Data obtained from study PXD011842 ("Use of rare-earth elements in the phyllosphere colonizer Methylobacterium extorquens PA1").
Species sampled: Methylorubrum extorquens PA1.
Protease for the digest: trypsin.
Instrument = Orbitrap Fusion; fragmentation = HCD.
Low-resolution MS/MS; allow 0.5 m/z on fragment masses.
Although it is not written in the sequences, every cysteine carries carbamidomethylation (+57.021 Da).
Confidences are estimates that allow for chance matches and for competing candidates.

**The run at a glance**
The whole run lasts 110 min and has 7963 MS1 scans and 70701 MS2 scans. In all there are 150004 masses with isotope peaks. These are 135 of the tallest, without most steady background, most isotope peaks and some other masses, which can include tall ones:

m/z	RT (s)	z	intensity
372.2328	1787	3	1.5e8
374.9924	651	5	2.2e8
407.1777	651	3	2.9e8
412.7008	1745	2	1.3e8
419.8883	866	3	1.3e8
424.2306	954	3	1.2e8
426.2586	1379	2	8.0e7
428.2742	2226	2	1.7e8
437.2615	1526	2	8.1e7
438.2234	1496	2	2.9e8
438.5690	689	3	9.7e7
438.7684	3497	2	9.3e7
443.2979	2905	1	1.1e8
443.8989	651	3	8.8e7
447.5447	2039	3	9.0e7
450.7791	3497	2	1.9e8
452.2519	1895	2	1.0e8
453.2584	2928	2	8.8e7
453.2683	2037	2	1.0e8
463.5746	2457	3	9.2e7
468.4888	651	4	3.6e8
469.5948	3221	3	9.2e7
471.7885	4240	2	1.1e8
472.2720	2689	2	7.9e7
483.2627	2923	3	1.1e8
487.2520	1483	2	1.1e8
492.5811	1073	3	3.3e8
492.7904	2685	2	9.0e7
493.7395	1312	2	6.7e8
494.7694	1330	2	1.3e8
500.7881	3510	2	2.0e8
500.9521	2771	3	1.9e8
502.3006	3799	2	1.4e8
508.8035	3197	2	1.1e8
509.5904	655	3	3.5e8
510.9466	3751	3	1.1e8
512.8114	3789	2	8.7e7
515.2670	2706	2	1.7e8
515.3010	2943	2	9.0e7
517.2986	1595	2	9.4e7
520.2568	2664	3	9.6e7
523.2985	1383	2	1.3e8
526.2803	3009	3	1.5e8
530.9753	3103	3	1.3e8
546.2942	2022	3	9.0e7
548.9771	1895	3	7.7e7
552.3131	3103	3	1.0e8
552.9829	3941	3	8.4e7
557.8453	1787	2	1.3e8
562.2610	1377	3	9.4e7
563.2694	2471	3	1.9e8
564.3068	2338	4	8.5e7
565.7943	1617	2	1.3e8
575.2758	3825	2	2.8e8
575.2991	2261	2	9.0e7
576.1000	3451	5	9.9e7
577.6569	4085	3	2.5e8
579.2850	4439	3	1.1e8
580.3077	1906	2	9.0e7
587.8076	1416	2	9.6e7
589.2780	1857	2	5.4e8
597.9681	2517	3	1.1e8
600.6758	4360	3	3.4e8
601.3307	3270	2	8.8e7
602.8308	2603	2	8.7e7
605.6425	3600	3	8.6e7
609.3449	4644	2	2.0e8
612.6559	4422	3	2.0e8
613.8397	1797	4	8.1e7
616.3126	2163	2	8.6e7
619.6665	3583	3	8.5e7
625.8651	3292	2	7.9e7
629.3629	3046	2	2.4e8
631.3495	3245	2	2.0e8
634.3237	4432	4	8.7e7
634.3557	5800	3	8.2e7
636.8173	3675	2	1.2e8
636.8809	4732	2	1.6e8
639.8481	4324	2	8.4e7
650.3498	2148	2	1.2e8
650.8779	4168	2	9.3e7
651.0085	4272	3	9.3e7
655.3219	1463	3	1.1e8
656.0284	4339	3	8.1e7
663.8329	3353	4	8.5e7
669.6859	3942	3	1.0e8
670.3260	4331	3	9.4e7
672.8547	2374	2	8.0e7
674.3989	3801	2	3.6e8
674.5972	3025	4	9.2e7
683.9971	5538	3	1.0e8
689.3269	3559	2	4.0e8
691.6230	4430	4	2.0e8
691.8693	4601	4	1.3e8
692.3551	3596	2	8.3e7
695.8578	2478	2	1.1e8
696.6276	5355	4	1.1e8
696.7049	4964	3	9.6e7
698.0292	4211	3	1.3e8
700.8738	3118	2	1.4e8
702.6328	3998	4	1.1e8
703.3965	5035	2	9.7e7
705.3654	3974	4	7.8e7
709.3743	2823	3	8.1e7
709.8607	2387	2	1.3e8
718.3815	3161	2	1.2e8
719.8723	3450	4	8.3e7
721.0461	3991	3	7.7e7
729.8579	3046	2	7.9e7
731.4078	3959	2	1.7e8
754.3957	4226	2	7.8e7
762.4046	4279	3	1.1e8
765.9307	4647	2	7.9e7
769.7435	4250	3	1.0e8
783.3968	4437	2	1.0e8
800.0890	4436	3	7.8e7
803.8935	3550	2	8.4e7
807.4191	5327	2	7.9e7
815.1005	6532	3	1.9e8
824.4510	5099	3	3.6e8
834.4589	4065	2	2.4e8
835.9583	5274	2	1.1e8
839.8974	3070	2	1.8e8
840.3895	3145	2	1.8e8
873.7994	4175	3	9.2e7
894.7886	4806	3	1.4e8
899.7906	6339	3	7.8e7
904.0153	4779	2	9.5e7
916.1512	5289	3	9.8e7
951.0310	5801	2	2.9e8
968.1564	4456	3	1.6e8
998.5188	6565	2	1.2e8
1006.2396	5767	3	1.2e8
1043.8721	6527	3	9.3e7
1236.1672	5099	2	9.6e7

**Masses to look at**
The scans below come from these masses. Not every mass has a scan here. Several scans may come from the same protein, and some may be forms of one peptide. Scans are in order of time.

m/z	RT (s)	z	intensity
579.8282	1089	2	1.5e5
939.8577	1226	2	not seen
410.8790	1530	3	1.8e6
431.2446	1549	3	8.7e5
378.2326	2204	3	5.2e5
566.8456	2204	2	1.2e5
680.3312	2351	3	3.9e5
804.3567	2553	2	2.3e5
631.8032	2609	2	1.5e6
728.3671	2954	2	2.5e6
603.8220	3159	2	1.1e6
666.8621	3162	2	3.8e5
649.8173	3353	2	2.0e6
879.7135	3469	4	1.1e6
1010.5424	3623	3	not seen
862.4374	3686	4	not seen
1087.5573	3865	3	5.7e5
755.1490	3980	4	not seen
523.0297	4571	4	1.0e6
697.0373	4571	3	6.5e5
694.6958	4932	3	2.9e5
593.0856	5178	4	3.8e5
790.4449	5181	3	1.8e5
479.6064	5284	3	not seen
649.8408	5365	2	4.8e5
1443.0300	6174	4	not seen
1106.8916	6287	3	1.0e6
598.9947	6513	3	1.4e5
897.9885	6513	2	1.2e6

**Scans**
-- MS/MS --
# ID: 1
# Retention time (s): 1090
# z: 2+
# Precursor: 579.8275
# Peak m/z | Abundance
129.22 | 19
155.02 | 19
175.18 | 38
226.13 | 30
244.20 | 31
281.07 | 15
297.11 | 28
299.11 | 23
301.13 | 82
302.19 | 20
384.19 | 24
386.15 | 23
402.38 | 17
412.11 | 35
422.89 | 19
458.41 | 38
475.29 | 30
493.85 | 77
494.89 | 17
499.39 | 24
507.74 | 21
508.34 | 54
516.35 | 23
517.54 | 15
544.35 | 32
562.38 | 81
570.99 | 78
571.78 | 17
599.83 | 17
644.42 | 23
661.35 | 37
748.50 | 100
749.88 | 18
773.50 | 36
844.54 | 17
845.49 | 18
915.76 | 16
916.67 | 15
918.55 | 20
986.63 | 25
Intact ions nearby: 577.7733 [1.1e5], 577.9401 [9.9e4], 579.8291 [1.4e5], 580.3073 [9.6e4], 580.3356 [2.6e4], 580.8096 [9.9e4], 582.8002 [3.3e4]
Candidates, best first: {"ATAAAEKIVER": 0.99}
Source protein: Vitamin B12-dependent ribonucleotide reductase (Mchl_1231, B7KQ83, Methylorubrum extorquens)
What each peak is: precursor-H2O^2 = 570.99, y9^2 = 493.85, y8^2 = 458.41, y1 = 175.18, y6 = 773.50, y10^2 = 544.35, b3 = 244.20, b3-H2O = 226.13, b4-H2O = 297.11, y9 = 986.63, y4-NH3 = 499.39, y4 = 516.35, b5 = 386.15, y5 = 644.42, y7^2 = 422.89, b2-H2O = 155.02, y7 = 844.54

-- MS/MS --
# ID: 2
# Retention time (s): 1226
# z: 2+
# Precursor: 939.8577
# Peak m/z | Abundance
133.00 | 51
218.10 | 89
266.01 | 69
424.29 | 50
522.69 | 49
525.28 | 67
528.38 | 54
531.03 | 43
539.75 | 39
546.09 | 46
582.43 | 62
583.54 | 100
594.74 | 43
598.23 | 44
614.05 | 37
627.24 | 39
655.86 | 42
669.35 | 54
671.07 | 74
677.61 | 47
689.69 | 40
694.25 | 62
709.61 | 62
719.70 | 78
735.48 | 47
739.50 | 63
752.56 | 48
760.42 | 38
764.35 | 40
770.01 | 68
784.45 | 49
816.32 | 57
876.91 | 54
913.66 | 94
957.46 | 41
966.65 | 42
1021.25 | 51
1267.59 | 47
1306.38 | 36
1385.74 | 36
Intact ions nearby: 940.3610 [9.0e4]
Candidates, best first: {"NGTCLKCDTCGSTTGCS": 0.90}
Source protein: Vitamin B12-dependent ribonucleotide reductase (Mchl_1231, B7KQ83, Methylorubrum extorquens)
What each peak is: y5 = 525.28, y7 = 669.35, b5-H2O = 528.38, y4 = 424.29, b11 = 1267.59

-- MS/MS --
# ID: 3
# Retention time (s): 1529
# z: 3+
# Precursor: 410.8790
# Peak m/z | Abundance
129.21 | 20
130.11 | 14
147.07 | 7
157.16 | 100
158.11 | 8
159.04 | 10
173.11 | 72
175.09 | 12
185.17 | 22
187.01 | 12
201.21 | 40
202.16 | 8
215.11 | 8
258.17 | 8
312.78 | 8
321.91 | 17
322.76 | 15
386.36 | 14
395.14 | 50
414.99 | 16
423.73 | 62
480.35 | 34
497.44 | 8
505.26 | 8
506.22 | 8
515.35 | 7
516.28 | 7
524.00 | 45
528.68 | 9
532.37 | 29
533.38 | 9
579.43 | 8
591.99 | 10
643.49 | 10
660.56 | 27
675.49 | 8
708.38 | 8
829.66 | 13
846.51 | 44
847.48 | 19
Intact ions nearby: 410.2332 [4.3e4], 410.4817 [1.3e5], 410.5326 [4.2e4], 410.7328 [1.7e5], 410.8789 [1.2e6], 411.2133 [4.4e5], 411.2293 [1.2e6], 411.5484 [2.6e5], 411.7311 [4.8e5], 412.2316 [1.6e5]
Candidates, best first: {"ALSLGEQHGYR": 0.99}
Source protein: Vitamin B12-dependent ribonucleotide reductase (Mchl_1231, B7KQ83, Methylorubrum extorquens)
What each peak is: a2 or y1-H2O = 157.16, y7^2 = 423.73, y3 or y6^2 = 395.14, y9^2 = 524.00, y7 = 846.51, y8^2 = 480.35, y4 = 532.37, y5 = 660.56, b2 = 185.17, y7+i = 847.48, y7-H2O^2 = 414.99, y6-H2O^2 = 386.36, y1 = 175.09, b10^2 = 528.68, y4+i = 533.38

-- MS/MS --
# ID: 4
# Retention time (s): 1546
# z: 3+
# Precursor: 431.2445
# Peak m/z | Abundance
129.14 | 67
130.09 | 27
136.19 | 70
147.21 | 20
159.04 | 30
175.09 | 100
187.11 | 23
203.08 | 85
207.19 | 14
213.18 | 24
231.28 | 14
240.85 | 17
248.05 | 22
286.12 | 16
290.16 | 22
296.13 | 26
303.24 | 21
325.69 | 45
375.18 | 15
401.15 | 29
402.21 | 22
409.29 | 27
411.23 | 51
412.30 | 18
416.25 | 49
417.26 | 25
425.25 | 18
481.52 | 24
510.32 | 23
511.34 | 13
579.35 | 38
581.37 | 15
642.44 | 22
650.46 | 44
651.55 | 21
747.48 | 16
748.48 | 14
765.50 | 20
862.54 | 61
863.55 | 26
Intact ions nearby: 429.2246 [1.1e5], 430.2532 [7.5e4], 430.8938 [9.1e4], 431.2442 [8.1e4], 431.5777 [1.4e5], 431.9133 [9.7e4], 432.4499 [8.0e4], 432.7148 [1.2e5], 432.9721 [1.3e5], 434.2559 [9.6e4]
Candidates, best first: {"KAMVPDAYIKR": 0.99}
Source protein: Vitamin B12-dependent ribonucleotide reductase (Mchl_1231, B7KQ83, Methylorubrum extorquens)
What each peak is: y1 = 175.09, imm Y = 136.19, y7 = 862.54, y3 = 416.25, y5^2 = 325.69, y5 = 650.46, y4 = 579.35, y7+i = 863.55, y8^2 = 481.52, b5-NH3 = 510.32, b6 = 642.44, y4^2 = 290.16, y2 = 303.24, y5+i = 651.55, y6 = 765.50, precursor-H2O^3 = 425.25, y6-H2O = 747.48

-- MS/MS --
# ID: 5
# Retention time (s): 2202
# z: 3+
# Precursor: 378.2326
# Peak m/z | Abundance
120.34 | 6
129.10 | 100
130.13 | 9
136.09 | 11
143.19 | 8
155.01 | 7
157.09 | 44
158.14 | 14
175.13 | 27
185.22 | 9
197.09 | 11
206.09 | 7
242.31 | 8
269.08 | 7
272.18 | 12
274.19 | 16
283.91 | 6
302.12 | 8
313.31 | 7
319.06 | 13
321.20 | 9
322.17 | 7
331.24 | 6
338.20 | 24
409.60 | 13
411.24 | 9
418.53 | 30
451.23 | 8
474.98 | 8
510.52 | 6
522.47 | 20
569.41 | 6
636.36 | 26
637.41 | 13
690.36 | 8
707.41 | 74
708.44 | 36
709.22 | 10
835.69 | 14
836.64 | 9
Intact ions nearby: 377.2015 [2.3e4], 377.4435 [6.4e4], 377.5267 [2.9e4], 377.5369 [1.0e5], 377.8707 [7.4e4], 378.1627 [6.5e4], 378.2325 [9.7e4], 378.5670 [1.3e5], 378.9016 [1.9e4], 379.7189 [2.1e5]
Candidates, best first: {"LALKANALYR": 0.99}
Source protein: Vitamin B12-dependent ribonucleotide reductase (Mchl_1231, B7KQ83, Methylorubrum extorquens)
What each peak is: y6 = 707.41, y1-H2O or a2 = 157.09, y6+i = 708.44, y7^2 = 418.53, y1 = 175.13, y5 = 636.36, y2 = 338.20, y4 = 522.47, y5+i = 637.41, y5^2 = 319.06, imm Y = 136.09, b2 = 185.22, y2-NH3 = 321.20, y3 = 451.23, y8^2 = 474.98, y6-NH3 = 690.36, y9^2 = 510.52

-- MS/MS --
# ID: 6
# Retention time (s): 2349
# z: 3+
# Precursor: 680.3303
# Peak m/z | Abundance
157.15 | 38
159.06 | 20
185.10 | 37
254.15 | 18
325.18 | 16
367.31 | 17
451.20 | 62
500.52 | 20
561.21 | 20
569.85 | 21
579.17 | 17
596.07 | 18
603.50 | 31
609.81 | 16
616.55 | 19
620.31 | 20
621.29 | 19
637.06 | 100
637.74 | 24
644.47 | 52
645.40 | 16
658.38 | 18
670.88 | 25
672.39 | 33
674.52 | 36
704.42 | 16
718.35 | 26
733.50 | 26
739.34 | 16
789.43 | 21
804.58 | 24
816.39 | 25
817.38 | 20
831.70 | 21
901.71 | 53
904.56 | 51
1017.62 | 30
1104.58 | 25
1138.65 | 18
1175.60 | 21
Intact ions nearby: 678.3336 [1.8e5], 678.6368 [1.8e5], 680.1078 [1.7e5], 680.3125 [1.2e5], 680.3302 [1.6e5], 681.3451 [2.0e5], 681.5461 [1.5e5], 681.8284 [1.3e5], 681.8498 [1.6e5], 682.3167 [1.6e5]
Candidates, best first: {"HQKVWEEGGSPALNEAMR": 0.90}
Source protein: Biotin carboxylase (accC, A0A1S1P342, Methylorubrum extorquens)
What each peak is: y8 = 901.71, y1-H2O = 157.15, precursor-H2O^3 = 674.52, y6 = 733.50, y7 = 804.58, b10^2 = 569.85, imm W = 159.06, y5 = 620.31, y12^2 = 616.55, b10 = 1138.65, y6^2 = 367.31

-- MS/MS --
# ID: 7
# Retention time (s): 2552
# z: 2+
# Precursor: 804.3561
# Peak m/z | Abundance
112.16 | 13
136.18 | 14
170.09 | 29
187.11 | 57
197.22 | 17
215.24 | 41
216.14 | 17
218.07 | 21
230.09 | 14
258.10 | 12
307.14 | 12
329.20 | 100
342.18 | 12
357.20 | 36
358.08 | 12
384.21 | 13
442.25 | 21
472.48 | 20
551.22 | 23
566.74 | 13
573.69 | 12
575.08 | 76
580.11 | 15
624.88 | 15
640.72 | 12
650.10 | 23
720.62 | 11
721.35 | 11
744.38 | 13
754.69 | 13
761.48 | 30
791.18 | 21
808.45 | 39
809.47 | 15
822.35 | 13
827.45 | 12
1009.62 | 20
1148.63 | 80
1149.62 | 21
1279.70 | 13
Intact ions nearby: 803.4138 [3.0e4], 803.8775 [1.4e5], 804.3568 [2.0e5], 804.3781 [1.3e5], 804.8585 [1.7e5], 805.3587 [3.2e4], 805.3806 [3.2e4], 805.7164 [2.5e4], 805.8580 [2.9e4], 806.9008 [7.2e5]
Candidates, best first: {"TINMPNDATVEDCK": 0.99}
Source protein: Vitamin B12-dependent ribonucleotide reductase (Mchl_1231, B7KQ83, Methylorubrum extorquens)
What each peak is: b3 = 329.20, y10 = 1148.63, y10^2 = 575.08, a2 = 187.11, b2 = 215.24, y4 = 551.22, y5 = 650.10, y10+i = 1149.62, b4-H2O = 442.25, b2-H2O = 197.22, y11 = 1279.70, y7 = 822.35, y2 = 307.14

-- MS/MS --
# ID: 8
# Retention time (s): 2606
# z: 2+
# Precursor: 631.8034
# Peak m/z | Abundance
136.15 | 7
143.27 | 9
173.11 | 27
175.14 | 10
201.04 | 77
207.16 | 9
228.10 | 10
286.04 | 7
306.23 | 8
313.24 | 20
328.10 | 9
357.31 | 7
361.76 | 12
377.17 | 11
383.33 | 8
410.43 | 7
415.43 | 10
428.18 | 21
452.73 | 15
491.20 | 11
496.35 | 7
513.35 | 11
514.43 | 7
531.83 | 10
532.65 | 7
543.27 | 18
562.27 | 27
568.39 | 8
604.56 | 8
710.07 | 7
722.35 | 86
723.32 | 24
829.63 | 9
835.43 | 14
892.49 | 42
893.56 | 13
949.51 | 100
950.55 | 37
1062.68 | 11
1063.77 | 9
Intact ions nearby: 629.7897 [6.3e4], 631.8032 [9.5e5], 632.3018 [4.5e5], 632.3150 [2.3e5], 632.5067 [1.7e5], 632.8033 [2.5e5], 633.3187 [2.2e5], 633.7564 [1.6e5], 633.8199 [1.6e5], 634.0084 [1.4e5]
Candidates, best first: {"AEIGGICANAMR": 0.99}
Source protein: Biotin carboxylase (accC, A0A1S1P342, Methylorubrum extorquens)
What each peak is: y9 = 949.51, y6 = 722.35, b2 = 201.04, y8 = 892.49, y9+i = 950.55, a2 = 173.11, y5 = 562.27, y6+i = 723.32, b5 = 428.18, y7 = 835.43, y8+i = 893.56, y6^2 = 361.76, a6 = 513.35, y3 = 377.17, y10 = 1062.68, y4 = 491.20, y1 = 175.14, y10^2 = 531.83, y10+i = 1063.77, y2 = 306.23, a3 = 286.04, b5-H2O = 410.43

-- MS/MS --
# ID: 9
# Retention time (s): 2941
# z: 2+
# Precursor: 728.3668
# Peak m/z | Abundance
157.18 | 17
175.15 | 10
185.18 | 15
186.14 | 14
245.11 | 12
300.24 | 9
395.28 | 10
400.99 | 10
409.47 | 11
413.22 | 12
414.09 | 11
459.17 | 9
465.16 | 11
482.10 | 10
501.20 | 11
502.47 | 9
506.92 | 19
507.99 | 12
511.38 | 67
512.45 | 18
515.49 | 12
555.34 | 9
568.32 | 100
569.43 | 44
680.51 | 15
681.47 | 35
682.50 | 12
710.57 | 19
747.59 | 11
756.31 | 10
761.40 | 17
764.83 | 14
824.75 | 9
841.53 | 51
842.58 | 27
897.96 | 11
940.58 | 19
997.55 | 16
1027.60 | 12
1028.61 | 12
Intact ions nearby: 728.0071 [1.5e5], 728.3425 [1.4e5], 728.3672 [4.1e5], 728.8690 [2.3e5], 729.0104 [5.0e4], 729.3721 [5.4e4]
Candidates, best first: {"LADESVCIGPPAAR": 0.99}
Source protein: Biotin carboxylase (accC, A0A1S1P342, Methylorubrum extorquens)
What each peak is: y6 = 568.32, y5 = 511.38, y8 = 841.53, y6+i = 569.43, y7 = 681.47, y8+i = 842.58, y9 = 940.58, y5+i = 512.45, a2 or y1-H2O = 157.18, b2 = 185.18, y7+i = 682.50, y10 = 1027.60, y1 = 175.15, b3 = 300.24

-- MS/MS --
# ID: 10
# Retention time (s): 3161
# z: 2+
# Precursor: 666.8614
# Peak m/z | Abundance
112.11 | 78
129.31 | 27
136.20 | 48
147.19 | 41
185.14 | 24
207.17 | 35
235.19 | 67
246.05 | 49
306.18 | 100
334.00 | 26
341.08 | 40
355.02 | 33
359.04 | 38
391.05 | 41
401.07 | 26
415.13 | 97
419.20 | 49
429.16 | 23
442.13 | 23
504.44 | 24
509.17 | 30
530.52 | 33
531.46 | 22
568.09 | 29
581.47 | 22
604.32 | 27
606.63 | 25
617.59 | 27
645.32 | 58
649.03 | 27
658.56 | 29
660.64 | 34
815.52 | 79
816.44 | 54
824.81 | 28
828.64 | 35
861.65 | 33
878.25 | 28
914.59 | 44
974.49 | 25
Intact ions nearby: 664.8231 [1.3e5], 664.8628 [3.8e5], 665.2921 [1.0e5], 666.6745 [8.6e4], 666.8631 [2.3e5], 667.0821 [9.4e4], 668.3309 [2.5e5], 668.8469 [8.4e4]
Candidates, best first: {"YAALVGITEPGNK": 0.99}
Source protein: DUF2252 family protein (KEC54_00100, A0AAX3WH72, Methylorubrum extorquens)
What each peak is: b3 = 306.18, y4 = 415.13, y8 = 815.52, b2 = 235.19, y6 = 645.32, y8+i = 816.44, b4 = 419.20, y9 = 914.59, y1 = 147.19, a2 = 207.17

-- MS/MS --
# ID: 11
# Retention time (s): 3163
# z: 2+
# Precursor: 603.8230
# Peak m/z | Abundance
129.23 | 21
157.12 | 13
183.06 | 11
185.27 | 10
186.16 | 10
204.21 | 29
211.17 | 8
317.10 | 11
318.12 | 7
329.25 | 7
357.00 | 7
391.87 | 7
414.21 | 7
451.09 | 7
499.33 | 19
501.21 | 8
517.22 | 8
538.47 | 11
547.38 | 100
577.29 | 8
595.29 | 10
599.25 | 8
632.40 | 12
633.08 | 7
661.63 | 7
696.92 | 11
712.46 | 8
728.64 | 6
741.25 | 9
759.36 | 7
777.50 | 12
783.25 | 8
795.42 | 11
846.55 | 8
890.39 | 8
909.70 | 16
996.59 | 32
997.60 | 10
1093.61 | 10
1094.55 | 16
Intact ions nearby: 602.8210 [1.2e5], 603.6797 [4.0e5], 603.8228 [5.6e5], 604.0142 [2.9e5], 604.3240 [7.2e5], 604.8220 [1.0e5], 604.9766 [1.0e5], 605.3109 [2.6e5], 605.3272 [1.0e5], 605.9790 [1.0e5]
Candidates, best first: {"IPSNYDSLIGK": 0.99}
Source protein: Biotin carboxylase (accC, A0A1S1P342, Methylorubrum extorquens)
What each peak is: y10^2 = 547.38, y9 = 996.59, y2 = 204.21, y1-H2O = 129.23, y8 = 909.70, y7-H2O or b7 = 777.50, y6 = 632.40, a2 = 183.06, y10-H2O^2 = 538.47, y3 or y6^2 = 317.10, y7 = 795.42, y10 = 1093.61, y2-H2O = 186.16, y9+i = 997.60, b2 = 211.17, b8 = 890.39, b7-H2O = 759.36

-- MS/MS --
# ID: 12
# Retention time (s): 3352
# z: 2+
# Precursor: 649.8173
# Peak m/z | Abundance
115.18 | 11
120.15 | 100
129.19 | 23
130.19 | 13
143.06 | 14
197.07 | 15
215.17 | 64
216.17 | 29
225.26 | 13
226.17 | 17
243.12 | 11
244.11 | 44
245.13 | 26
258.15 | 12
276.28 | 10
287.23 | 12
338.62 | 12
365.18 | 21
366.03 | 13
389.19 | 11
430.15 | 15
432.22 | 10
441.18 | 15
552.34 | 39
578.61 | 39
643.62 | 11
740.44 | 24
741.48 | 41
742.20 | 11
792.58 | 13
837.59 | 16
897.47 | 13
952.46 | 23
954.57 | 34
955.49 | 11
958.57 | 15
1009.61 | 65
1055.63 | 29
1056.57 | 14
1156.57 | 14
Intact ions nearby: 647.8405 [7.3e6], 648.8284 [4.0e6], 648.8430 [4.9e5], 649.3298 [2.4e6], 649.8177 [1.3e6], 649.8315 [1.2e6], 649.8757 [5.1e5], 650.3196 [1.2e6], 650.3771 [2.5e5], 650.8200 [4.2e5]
Candidates, best first: {"AAFGDDAVYLEK": 0.99}
Source protein: Biotin carboxylase (accC, A0A1S1P342, Methylorubrum extorquens)
What each peak is: imm F = 120.15, y9 = 1009.61, y10^2 = 578.61, y4 = 552.34, y1-H2O = 129.19, y8 = 952.46, y7 = 837.59, y10 = 1156.57, b2 = 143.06, y2-H2O = 258.15, a2 = 115.18, y3 = 389.19, y2 = 276.28

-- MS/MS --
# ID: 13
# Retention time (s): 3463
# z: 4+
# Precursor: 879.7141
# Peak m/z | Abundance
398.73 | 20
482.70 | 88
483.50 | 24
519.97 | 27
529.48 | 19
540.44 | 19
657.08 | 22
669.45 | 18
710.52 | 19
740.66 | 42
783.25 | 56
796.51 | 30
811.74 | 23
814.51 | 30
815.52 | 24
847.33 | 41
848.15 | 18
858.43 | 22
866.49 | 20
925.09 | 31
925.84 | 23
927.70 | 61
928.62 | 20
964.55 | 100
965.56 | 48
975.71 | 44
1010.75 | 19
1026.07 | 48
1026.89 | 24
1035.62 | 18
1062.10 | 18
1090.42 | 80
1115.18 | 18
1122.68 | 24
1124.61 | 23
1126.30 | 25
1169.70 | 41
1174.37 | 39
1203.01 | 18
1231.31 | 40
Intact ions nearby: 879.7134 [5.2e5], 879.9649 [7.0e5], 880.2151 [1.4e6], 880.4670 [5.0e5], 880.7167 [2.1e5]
Candidates, best first: {"GSADRLTLIQGGPAGATTGVAAAATGQSAPAGGTVHAVR": 0.99}
Source protein: Vitamin B12-dependent ribonucleotide reductase (Mchl_1231, B7KQ83, Methylorubrum extorquens)
What each peak is: y10 = 964.55, y25^2 = 1090.42, b9 = 927.70, y27^3 = 783.25, y10+i = 965.56, y23^2 = 1026.07, y22^2 = 975.71, y16^2 = 740.66, b12 = 1169.70, y19^2 = 847.33, y29^2 = 1231.31, y27^2 = 1174.37, y21^2 = 925.09, y8 = 796.51, b8 = 814.51, y12 = 1122.68, b26-H2O^2 or y37^3 = 1124.61, y18^2 = 811.74, y8^2 or b8-H2O^2 = 398.73, b9+i = 928.62, y11 = 1035.62, b14^2 = 669.45, y28^2 = 1203.01

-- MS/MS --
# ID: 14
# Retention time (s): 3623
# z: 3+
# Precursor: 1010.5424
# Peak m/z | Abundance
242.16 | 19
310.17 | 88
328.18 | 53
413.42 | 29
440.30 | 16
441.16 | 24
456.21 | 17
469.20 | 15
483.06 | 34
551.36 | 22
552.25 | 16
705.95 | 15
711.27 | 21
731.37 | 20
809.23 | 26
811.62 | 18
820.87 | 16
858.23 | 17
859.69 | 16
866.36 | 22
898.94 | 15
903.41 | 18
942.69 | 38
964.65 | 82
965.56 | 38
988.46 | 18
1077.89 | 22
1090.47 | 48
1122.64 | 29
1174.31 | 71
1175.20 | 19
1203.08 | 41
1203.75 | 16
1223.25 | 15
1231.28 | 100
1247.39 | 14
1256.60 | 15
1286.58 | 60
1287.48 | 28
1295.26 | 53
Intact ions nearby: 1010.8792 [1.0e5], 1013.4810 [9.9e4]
Relative to scan 13, this peptide measures about 486.22 Da lighter. Recurring here: scan 13's y10, y12, y25^2, y27^2, y28^2 and y29^2. Shifted by that mass: that scan's b8 to 328.18 (b3 here), b9 to 441.16 (b4 here).
Candidates, best first: {"LTLIQGGPAGATTGVAAAATGQSAPAGGTVHAVR": 0.90}
Source protein: Vitamin B12-dependent ribonucleotide reductase (Mchl_1231, B7KQ83, Methylorubrum extorquens)
What each peak is: y29^2 = 1231.28, b3-H2O = 310.17, y10 = 964.65, y27^2 = 1174.31, y30^2 = 1295.26, b3 = 328.18, y25^2 = 1090.47, y28^2 = 1203.08, y10+i = 965.56, y10^2 = 483.06, y12 = 1122.64, b4 = 441.16, b5-H2O = 551.36, y18^2 or b19^2 = 811.62

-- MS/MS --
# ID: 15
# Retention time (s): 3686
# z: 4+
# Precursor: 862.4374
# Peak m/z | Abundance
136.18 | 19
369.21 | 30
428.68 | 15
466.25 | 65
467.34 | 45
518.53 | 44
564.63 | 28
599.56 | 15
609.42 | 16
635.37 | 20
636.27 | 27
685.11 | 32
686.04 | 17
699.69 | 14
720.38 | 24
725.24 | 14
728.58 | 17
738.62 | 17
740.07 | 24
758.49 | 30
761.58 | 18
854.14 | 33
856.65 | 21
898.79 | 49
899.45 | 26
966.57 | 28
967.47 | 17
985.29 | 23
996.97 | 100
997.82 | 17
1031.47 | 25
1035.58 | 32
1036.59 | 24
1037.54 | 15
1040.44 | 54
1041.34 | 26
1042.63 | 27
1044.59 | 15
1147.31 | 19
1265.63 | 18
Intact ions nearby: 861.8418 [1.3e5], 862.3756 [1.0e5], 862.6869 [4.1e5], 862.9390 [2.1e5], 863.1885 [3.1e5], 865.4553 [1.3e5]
Candidates, best first: {"AAHGEVAGYEGLNVSPVPLDHANIPQADIGAHAR": 0.90}
Source protein: Vitamin B12-dependent ribonucleotide reductase (Mchl_1231, B7KQ83, Methylorubrum extorquens)
What each peak is: y19^2 = 996.97, b5 = 466.25, y20^2 = 1040.44, y17^2 = 898.79, y10^2 = 518.53, y10 = 1035.58, b14^2 = 685.11, b7 = 636.27, b11 = 1042.63, y10+i = 1036.59, b10 = 985.29, b9 = 856.65, b13^2 = 635.37, imm Y = 136.18, b15^2 = 728.58, b9^2 = 428.68, y17^3 = 599.56

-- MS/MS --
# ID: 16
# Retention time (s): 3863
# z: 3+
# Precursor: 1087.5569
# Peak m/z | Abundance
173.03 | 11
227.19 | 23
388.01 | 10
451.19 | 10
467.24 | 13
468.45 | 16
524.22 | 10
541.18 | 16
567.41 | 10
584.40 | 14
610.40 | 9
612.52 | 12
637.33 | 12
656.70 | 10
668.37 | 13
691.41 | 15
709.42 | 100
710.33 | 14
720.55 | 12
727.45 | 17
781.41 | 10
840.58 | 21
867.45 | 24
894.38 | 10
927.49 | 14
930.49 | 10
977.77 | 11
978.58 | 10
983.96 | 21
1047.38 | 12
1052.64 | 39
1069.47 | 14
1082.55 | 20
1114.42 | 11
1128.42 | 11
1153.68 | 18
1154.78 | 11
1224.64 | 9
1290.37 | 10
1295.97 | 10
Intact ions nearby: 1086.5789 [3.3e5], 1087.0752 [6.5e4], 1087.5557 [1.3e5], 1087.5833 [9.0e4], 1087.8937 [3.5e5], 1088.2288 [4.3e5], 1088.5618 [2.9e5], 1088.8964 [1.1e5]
Relative to scan 13, the neutral mass is about 255.18 Da lighter. Shared peaks include that scan's b9. Shifted by that mass: scan 13's y8 to 541.18 (y6 here), y10 to 709.42 (y8 here), y12 to 867.45 (y10 here).
Candidates, best first: {"GSADRLTLIQGGPAGATTGVAAAATGQSAPAGGTVHA": 0.90}
Source protein: Vitamin B12-dependent ribonucleotide reductase (Mchl_1231, B7KQ83, Methylorubrum extorquens)
What each peak is: y8 = 709.42, y12 = 1052.64, y10 = 867.45, y2 = 227.19, b22^2 = 983.96, y13 = 1153.68, y6 = 541.18, y8-H2O = 691.41, y8+i = 710.33, b9 = 927.49, y7 = 612.52, y13+i = 1154.78, y14 = 1224.64

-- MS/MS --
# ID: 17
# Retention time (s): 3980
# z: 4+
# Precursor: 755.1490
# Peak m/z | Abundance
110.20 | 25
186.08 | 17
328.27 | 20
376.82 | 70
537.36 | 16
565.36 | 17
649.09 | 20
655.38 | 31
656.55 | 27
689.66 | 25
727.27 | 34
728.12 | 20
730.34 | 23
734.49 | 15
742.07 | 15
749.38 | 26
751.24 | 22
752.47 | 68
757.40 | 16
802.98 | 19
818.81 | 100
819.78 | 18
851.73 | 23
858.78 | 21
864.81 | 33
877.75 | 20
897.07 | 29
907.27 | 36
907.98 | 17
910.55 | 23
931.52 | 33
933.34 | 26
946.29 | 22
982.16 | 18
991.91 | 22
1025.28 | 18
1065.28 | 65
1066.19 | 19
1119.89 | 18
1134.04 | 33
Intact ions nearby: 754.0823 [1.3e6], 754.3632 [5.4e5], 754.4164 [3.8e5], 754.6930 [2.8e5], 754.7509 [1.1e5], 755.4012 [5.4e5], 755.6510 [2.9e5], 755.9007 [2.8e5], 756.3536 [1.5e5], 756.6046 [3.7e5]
Candidates, best first: {"INAEHPSTFRPSPGLITYFHPPGGLGVR": 0.90}
Source protein: Biotin carboxylase (accC, A0A1S1P342, Methylorubrum extorquens)
What each peak is: y23^3 = 818.81, y8^2 = 376.82, y8 = 752.47, b19^2 = 1065.28, y25^3 = 907.27, b20^2 = 1134.04, y7 = 655.38, b7 = 749.38, y18^2 = 933.34, imm H = 110.20, b18^2 = 991.91, y7^2 = 328.27, b15^2 = 802.98, b5 = 565.36, a5 = 537.36, y21^3 = 757.40, y8-H2O = 734.49

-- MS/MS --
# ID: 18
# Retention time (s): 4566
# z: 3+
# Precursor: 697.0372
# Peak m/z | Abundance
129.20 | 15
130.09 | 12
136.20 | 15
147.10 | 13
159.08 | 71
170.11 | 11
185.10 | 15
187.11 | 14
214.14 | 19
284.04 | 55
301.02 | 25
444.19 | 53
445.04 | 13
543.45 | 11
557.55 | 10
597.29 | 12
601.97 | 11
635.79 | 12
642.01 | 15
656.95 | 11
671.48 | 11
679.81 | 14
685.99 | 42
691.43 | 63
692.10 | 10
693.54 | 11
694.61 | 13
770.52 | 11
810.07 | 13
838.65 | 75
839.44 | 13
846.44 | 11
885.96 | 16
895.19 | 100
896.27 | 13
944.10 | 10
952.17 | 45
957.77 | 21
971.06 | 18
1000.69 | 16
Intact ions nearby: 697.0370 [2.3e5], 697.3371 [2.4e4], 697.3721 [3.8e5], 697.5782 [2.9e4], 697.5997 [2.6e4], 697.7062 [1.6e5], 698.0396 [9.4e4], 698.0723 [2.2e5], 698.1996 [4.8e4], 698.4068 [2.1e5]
Candidates, best first: {"WNLGDDFLKDTLKVPAEK": 0.99}
Source protein: Vitamin B12-dependent ribonucleotide reductase (Mchl_1231, B7KQ83, Methylorubrum extorquens)
What each peak is: y16^2 = 895.19, y15^2 = 838.65, imm W = 159.08, precursor-H2O^3 = 691.43, b2-NH3 = 284.04, y4 = 444.19, y17^2 = 952.17, y12-H2O^2 = 685.99, b2 = 301.02, y9 = 1000.69, y1 = 147.10, y14^2 = 810.07, y4+i = 445.04, y16^3 = 597.29, y5 = 543.45, y6 = 671.48

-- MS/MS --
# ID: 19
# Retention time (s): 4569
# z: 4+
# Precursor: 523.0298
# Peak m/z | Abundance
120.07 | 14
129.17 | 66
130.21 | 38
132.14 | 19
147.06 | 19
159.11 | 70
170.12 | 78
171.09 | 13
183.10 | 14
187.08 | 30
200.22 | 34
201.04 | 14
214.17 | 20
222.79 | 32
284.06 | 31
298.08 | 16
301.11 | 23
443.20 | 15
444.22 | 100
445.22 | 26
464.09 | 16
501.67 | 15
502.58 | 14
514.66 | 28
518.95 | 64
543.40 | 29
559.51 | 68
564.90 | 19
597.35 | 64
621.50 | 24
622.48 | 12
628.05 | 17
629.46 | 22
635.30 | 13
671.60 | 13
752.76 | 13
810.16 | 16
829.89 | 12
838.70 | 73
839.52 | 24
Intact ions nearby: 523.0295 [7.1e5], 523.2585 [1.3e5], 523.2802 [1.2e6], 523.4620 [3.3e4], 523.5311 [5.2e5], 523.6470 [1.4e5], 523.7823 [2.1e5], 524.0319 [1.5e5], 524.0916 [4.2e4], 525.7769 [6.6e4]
Same neutral mass as scan 18, in a different charge state and at about the same time. The peaks in common include scan 18's b2, y1, y4, y5, y6, y14^2, y15^2 and y16^3.
Candidates, best first: {"WNLGDDFLKDTLKVPAEK": 0.99}
Source protein: Vitamin B12-dependent ribonucleotide reductase (Mchl_1231, B7KQ83, Methylorubrum extorquens)
What each peak is: y4 = 444.22, y15^2 = 838.70, imm W = 159.11, y15^3 = 559.51, y1-H2O = 129.17, y16^3 = 597.35, y4^2 = 222.79, b2-NH3 = 284.06, y5 = 543.40, y4+i = 445.22, y11^2 = 621.50, b2 = 301.11, y10^2 = 564.90, y1 = 147.06, y14^2 = 810.16, a4 or y8^2 = 443.20, imm F = 120.07, y17^3 = 635.30, y13^2 = 752.76, y6 = 671.60

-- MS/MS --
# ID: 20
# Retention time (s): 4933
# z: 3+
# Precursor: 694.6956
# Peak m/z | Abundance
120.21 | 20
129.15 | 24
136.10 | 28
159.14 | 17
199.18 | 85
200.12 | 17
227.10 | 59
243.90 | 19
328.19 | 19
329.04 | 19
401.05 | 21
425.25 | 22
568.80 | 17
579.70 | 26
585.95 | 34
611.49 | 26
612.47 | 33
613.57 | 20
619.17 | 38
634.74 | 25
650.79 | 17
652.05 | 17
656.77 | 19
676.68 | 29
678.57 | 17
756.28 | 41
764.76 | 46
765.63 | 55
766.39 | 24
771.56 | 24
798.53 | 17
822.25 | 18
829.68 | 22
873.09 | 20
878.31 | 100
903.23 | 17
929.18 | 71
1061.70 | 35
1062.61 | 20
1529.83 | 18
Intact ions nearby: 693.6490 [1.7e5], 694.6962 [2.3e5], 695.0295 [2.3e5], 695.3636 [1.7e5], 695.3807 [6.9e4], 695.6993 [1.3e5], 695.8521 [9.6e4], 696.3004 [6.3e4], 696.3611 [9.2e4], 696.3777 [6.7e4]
Candidates, best first: {"LLTPEPEKIYTWWSYR": 0.99}
Source protein: Exodeoxyribonuclease III (xth, A0AAX3WE68, Methylorubrum extorquens)
What each peak is: y13^2 = 878.31, a2 = 199.18, b2 = 227.10, y11^2 = 764.76, y7 = 1061.70, y13^3 = 585.95, imm Y = 136.10, y4 = 611.49, b11-H2O^2 or b11-NH3^2 = 634.74, y12^2 or b13^2 = 829.68, y3 or b4 = 425.25, b14^2 = 873.09, y7+i = 1062.61, b3 = 328.19, y9^2 = 652.05, imm W = 159.14

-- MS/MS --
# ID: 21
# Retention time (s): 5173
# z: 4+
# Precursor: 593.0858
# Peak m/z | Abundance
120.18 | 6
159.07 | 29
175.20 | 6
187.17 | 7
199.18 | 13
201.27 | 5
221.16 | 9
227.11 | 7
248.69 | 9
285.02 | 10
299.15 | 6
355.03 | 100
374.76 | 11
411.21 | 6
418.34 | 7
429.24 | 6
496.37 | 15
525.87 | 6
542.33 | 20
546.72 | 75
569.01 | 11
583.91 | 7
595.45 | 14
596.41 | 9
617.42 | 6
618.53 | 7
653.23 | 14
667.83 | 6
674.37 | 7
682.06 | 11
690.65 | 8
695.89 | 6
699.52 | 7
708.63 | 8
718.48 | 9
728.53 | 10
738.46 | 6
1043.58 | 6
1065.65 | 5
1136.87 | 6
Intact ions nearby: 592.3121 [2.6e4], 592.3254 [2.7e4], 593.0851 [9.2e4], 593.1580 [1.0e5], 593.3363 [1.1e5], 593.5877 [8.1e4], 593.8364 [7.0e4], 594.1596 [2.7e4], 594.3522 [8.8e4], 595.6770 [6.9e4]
Candidates, best first: {"SVPEGITLHSLVADELLVHLAR": 0.99}
Source protein: histidine kinase (TK0001_3029, A0A2N9AQJ6, Methylorubrum extorquens)
What each peak is: y6^2 = 355.03, a2 = 159.07, y4 = 496.37, b13^2 or y18^3 = 653.23, y5 = 595.45, y10^2 = 569.01, y20^3 = 728.53, y13^2 = 718.48, y4^2 = 248.69, y6 = 708.63, y11^2 = 618.53, b2 = 187.17, b12^2 = 617.42, y1 = 175.20, y10 = 1136.87, y19^2 = 1043.58, y9 = 1065.65

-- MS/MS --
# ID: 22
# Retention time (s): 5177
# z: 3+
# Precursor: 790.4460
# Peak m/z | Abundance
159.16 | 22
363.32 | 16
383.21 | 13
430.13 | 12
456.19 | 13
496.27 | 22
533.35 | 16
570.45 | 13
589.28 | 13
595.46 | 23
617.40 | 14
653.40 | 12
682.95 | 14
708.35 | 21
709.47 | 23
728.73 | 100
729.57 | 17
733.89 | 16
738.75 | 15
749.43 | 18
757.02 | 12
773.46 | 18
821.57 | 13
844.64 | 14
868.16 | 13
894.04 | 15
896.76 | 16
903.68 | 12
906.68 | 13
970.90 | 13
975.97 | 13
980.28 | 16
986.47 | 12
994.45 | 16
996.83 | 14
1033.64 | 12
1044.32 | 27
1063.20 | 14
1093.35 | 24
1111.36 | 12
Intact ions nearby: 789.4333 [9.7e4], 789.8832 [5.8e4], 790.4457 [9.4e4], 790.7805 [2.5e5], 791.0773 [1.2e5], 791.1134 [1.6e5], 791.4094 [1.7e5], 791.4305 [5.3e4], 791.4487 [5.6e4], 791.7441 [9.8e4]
The same neutral mass as scan 21, at another charge and at about the same time. The peaks in common include that scan's b12^2, y4, y5, y6 and y20^3.
Candidates, best first: {"SVPEGITLHSLVADELLVHLAR": 0.90}
Source protein: histidine kinase (TK0001_3029, A0A2N9AQJ6, Methylorubrum extorquens)
What each peak is: y20^3 = 728.73, y5 = 595.46, a2 = 159.16, y4 = 496.27, y6 = 708.35, y9^2 = 533.35, y16^2 = 894.04, b12^2 = 617.40, y7 = 821.57

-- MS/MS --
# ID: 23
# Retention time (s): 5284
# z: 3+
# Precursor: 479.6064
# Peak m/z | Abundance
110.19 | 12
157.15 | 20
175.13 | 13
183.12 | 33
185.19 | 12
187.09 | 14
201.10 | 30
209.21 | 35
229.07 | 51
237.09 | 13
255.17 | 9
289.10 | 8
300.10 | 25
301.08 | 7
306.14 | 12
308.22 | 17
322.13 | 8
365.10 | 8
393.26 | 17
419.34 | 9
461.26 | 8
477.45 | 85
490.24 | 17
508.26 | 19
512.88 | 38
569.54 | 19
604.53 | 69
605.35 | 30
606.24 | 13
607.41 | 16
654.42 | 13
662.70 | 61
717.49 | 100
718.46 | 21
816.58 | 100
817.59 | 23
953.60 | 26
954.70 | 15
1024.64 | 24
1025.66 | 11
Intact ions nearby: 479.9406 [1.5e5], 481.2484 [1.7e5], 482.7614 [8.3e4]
Candidates, best first: {"LDALAHVLNALMR": 0.99}
Source protein: histidine kinase (TK0001_3029, A0A2N9AQJ6, Methylorubrum extorquens)
What each peak is: y7 = 816.58, y6 = 717.49, y8^2 = 477.45, y5 = 604.53, y12^2 = 662.70, b2 = 229.07, y9^2 = 512.88, y5+i = 605.35, a2 = 201.10, y8 = 953.60, b3 = 300.10, y9 = 1024.64, y7+i = 817.59, y6+i = 718.46, y1-H2O = 157.15, y10^2 = 569.54, y4 = 490.24, y8+i = 954.70, y1 = 175.13, imm H = 110.19, y2 = 306.14, y9+i = 1025.66, y3 = 419.34, y2-NH3 = 289.10

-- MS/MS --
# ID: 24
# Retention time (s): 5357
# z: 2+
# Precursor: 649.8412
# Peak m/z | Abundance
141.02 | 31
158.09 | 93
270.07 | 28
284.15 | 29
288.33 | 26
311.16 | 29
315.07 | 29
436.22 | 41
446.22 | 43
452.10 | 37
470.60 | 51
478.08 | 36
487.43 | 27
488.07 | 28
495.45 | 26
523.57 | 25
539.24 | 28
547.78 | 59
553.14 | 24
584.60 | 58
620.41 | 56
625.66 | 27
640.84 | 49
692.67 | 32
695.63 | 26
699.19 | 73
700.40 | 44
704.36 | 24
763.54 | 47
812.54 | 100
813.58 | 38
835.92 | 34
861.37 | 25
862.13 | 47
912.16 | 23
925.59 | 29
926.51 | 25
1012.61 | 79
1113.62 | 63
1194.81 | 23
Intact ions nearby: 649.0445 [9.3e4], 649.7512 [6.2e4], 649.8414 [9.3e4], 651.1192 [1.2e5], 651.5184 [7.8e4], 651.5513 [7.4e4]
Candidates, best first: {"NATSLLDYVFR": 0.99}
Source protein: Vitamin B12-dependent ribonucleotide reductase (Mchl_1231, B7KQ83, Methylorubrum extorquens)
What each peak is: y6 = 812.54, a2 = 158.09, y8 = 1012.61, y9 = 1113.62, precursor-H2O^2 = 640.84, y6+i = 813.58, y7 = 925.59, b3-NH3 = 270.07, b5 = 487.43, b8-NH3 = 861.37

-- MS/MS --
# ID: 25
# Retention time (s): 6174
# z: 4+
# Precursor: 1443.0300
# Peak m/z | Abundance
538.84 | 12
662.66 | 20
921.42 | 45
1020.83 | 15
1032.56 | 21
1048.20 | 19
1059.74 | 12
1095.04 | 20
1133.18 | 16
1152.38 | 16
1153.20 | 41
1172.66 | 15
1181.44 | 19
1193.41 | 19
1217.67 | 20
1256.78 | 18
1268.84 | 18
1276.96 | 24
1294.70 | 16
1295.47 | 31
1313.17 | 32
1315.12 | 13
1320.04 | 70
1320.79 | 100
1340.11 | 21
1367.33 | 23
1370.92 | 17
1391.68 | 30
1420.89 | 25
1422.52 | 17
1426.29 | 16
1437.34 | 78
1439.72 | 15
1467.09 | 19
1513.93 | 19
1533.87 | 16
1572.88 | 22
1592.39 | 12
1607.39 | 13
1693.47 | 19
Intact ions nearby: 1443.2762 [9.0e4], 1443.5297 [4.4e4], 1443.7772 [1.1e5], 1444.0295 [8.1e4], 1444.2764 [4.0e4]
Candidates, best first: no reliable match

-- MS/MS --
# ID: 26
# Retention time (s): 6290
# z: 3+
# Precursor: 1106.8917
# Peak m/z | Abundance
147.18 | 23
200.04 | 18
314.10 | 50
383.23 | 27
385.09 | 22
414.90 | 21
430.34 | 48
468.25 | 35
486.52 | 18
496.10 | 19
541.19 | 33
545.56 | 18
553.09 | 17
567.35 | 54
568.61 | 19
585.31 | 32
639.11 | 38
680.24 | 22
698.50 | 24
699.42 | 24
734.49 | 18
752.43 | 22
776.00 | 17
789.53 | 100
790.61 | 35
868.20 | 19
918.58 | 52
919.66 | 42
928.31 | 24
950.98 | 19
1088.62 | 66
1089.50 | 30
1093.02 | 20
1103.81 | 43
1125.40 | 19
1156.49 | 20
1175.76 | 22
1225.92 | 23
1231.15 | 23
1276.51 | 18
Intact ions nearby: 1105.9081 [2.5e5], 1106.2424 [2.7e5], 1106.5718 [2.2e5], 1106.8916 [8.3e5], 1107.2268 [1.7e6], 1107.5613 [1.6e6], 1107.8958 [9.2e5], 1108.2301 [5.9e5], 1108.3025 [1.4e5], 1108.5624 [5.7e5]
Candidates, best first: {"NAQATVIAPTGTIGLVMDCDTTGIEPDFALVK": 0.90}
Source protein: Vitamin B12-dependent ribonucleotide reductase (Mchl_1231, B7KQ83, Methylorubrum extorquens)
What each peak is: y7 = 789.53, y10 = 1088.62, b6-H2O = 567.35, y8 = 918.58, b3 = 314.10, y4 = 430.34, y7+i = 790.61, b5-H2O = 468.25, b6 = 585.31, y10+i = 1089.50, b7 = 698.50, y1 = 147.18, b8-NH3 = 752.43, b4 = 385.09

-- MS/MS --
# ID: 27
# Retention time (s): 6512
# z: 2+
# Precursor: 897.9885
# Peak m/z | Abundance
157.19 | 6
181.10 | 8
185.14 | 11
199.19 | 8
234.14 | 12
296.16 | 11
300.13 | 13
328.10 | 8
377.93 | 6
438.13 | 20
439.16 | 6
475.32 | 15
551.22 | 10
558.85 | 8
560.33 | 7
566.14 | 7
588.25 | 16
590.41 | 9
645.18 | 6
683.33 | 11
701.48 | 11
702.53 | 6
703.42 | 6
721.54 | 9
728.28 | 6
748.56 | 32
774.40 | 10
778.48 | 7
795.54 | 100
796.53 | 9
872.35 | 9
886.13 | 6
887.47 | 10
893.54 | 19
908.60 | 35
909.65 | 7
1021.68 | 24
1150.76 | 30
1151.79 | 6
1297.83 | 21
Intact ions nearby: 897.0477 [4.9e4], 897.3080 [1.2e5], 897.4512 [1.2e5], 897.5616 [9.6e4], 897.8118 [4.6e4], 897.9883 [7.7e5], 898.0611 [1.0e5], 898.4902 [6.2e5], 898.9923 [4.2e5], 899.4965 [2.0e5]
Candidates, best first: {"LADPTFELLPFLGFSK": 0.99}
Source protein: Vitamin B12-dependent ribonucleotide reductase (Mchl_1231, B7KQ83, Methylorubrum extorquens)
What each peak is: y7 = 795.54, y8 = 908.60, y13^2 = 748.56, y10 = 1150.76, y9 = 1021.68, y11 = 1297.83, y4 = 438.13, b3 = 300.13, y2 = 234.14, b2 = 185.14, b7 = 774.40, y5 = 551.22, b8 = 887.47, y7+i = 796.53, y8+i = 909.65, y7-NH3 = 778.48, a2 = 157.19, b6 = 645.18, y10+i = 1151.79, y4+i = 439.16

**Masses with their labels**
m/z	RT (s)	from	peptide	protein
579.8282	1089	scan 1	ATAAAEKIVER	Vitamin B12-dependent ribonucleotide reductase (B7KQ83)
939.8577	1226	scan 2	NGTCLKCDTCGSTTGCS	Vitamin B12-dependent ribonucleotide reductase (B7KQ83)
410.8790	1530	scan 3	ALSLGEQHGYR	Vitamin B12-dependent ribonucleotide reductase (B7KQ83)
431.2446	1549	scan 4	KAMVPDAYIKR	Vitamin B12-dependent ribonucleotide reductase (B7KQ83)
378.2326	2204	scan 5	LALKANALYR	Vitamin B12-dependent ribonucleotide reductase (B7KQ83)
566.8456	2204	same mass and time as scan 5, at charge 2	LALKANALYR	Vitamin B12-dependent ribonucleotide reductase (B7KQ83)
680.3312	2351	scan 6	HQKVWEEGGSPALNEAMR	accC
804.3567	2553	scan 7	TINMPNDATVEDCK	Vitamin B12-dependent ribonucleotide reductase (B7KQ83)
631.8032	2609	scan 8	AEIGGICANAMR	accC
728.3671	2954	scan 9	LADESVCIGPPAAR	accC
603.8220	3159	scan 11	IPSNYDSLIGK	accC
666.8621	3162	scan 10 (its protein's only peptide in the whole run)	YAALVGITEPGNK	DUF2252 family protein (A0AAX3WH72) (rests on one peptide)
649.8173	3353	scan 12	AAFGDDAVYLEK	accC
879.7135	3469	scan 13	GSADRLTLIQGGPAGATTGVAAAATGQSAPAGGTVHAVR	Vitamin B12-dependent ribonucleotide reductase (B7KQ83)
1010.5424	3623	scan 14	LTLIQGGPAGATTGVAAAATGQSAPAGGTVHAVR	Vitamin B12-dependent ribonucleotide reductase (B7KQ83)
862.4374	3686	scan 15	AAHGEVAGYEGLNVSPVPLDHANIPQADIGAHAR	Vitamin B12-dependent ribonucleotide reductase (B7KQ83)
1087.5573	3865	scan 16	GSADRLTLIQGGPAGATTGVAAAATGQSAPAGGTVHA	Vitamin B12-dependent ribonucleotide reductase (B7KQ83)
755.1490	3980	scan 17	INAEHPSTFRPSPGLITYFHPPGGLGVR	accC
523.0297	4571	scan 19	WNLGDDFLKDTLKVPAEK	Vitamin B12-dependent ribonucleotide reductase (B7KQ83)
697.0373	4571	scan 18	WNLGDDFLKDTLKVPAEK	Vitamin B12-dependent ribonucleotide reductase (B7KQ83)
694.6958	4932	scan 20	LLTPEPEKIYTWWSYR	xth
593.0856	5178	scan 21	SVPEGITLHSLVADELLVHLAR	histidine kinase (A0A2N9AQJ6)
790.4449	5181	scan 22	SVPEGITLHSLVADELLVHLAR	histidine kinase (A0A2N9AQJ6)
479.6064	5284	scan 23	LDALAHVLNALMR	histidine kinase (A0A2N9AQJ6)
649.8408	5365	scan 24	NATSLLDYVFR	Vitamin B12-dependent ribonucleotide reductase (B7KQ83)
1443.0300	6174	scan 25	unknown	-
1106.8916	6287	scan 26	NAQATVIAPTGTIGLVMDCDTTGIEPDFALVK	Vitamin B12-dependent ribonucleotide reductase (B7KQ83)
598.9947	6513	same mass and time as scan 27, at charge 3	LADPTFELLPFLGFSK	Vitamin B12-dependent ribonucleotide reductase (B7KQ83)
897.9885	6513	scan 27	LADPTFELLPFLGFSK	Vitamin B12-dependent ribonucleotide reductase (B7KQ83)

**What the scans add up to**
- Scans 1, 2, 3, 4, 5, 7, 13, 14, 15, 16, 18, 19, 24, 26 and 27: 14 peptides of Vitamin B12-dependent ribonucleotide reductase (Mchl_1231, B7KQ83, Methylorubrum extorquens). These scans cover residues 353-363, 617-650, 656-698, 783-816, 883-896, 905-914, 951-961, 1066-1076, 1130-1168 and 1227-1243 of its 1243 residues.
- Scans 6, 8, 9, 11, 12 and 17: 6 peptides of Biotin carboxylase (accC, A0A1S1P342, Methylorubrum extorquens). These scans cover residues 44-57, 190-201, 235-264, 338-365 and 376-386 of its 455 residues.
- Scans 21, 22 and 23: 2 peptides of histidine kinase (TK0001_3029, A0A2N9AQJ6, Methylorubrum extorquens). These scans cover residues 69-103 of its 234 residues.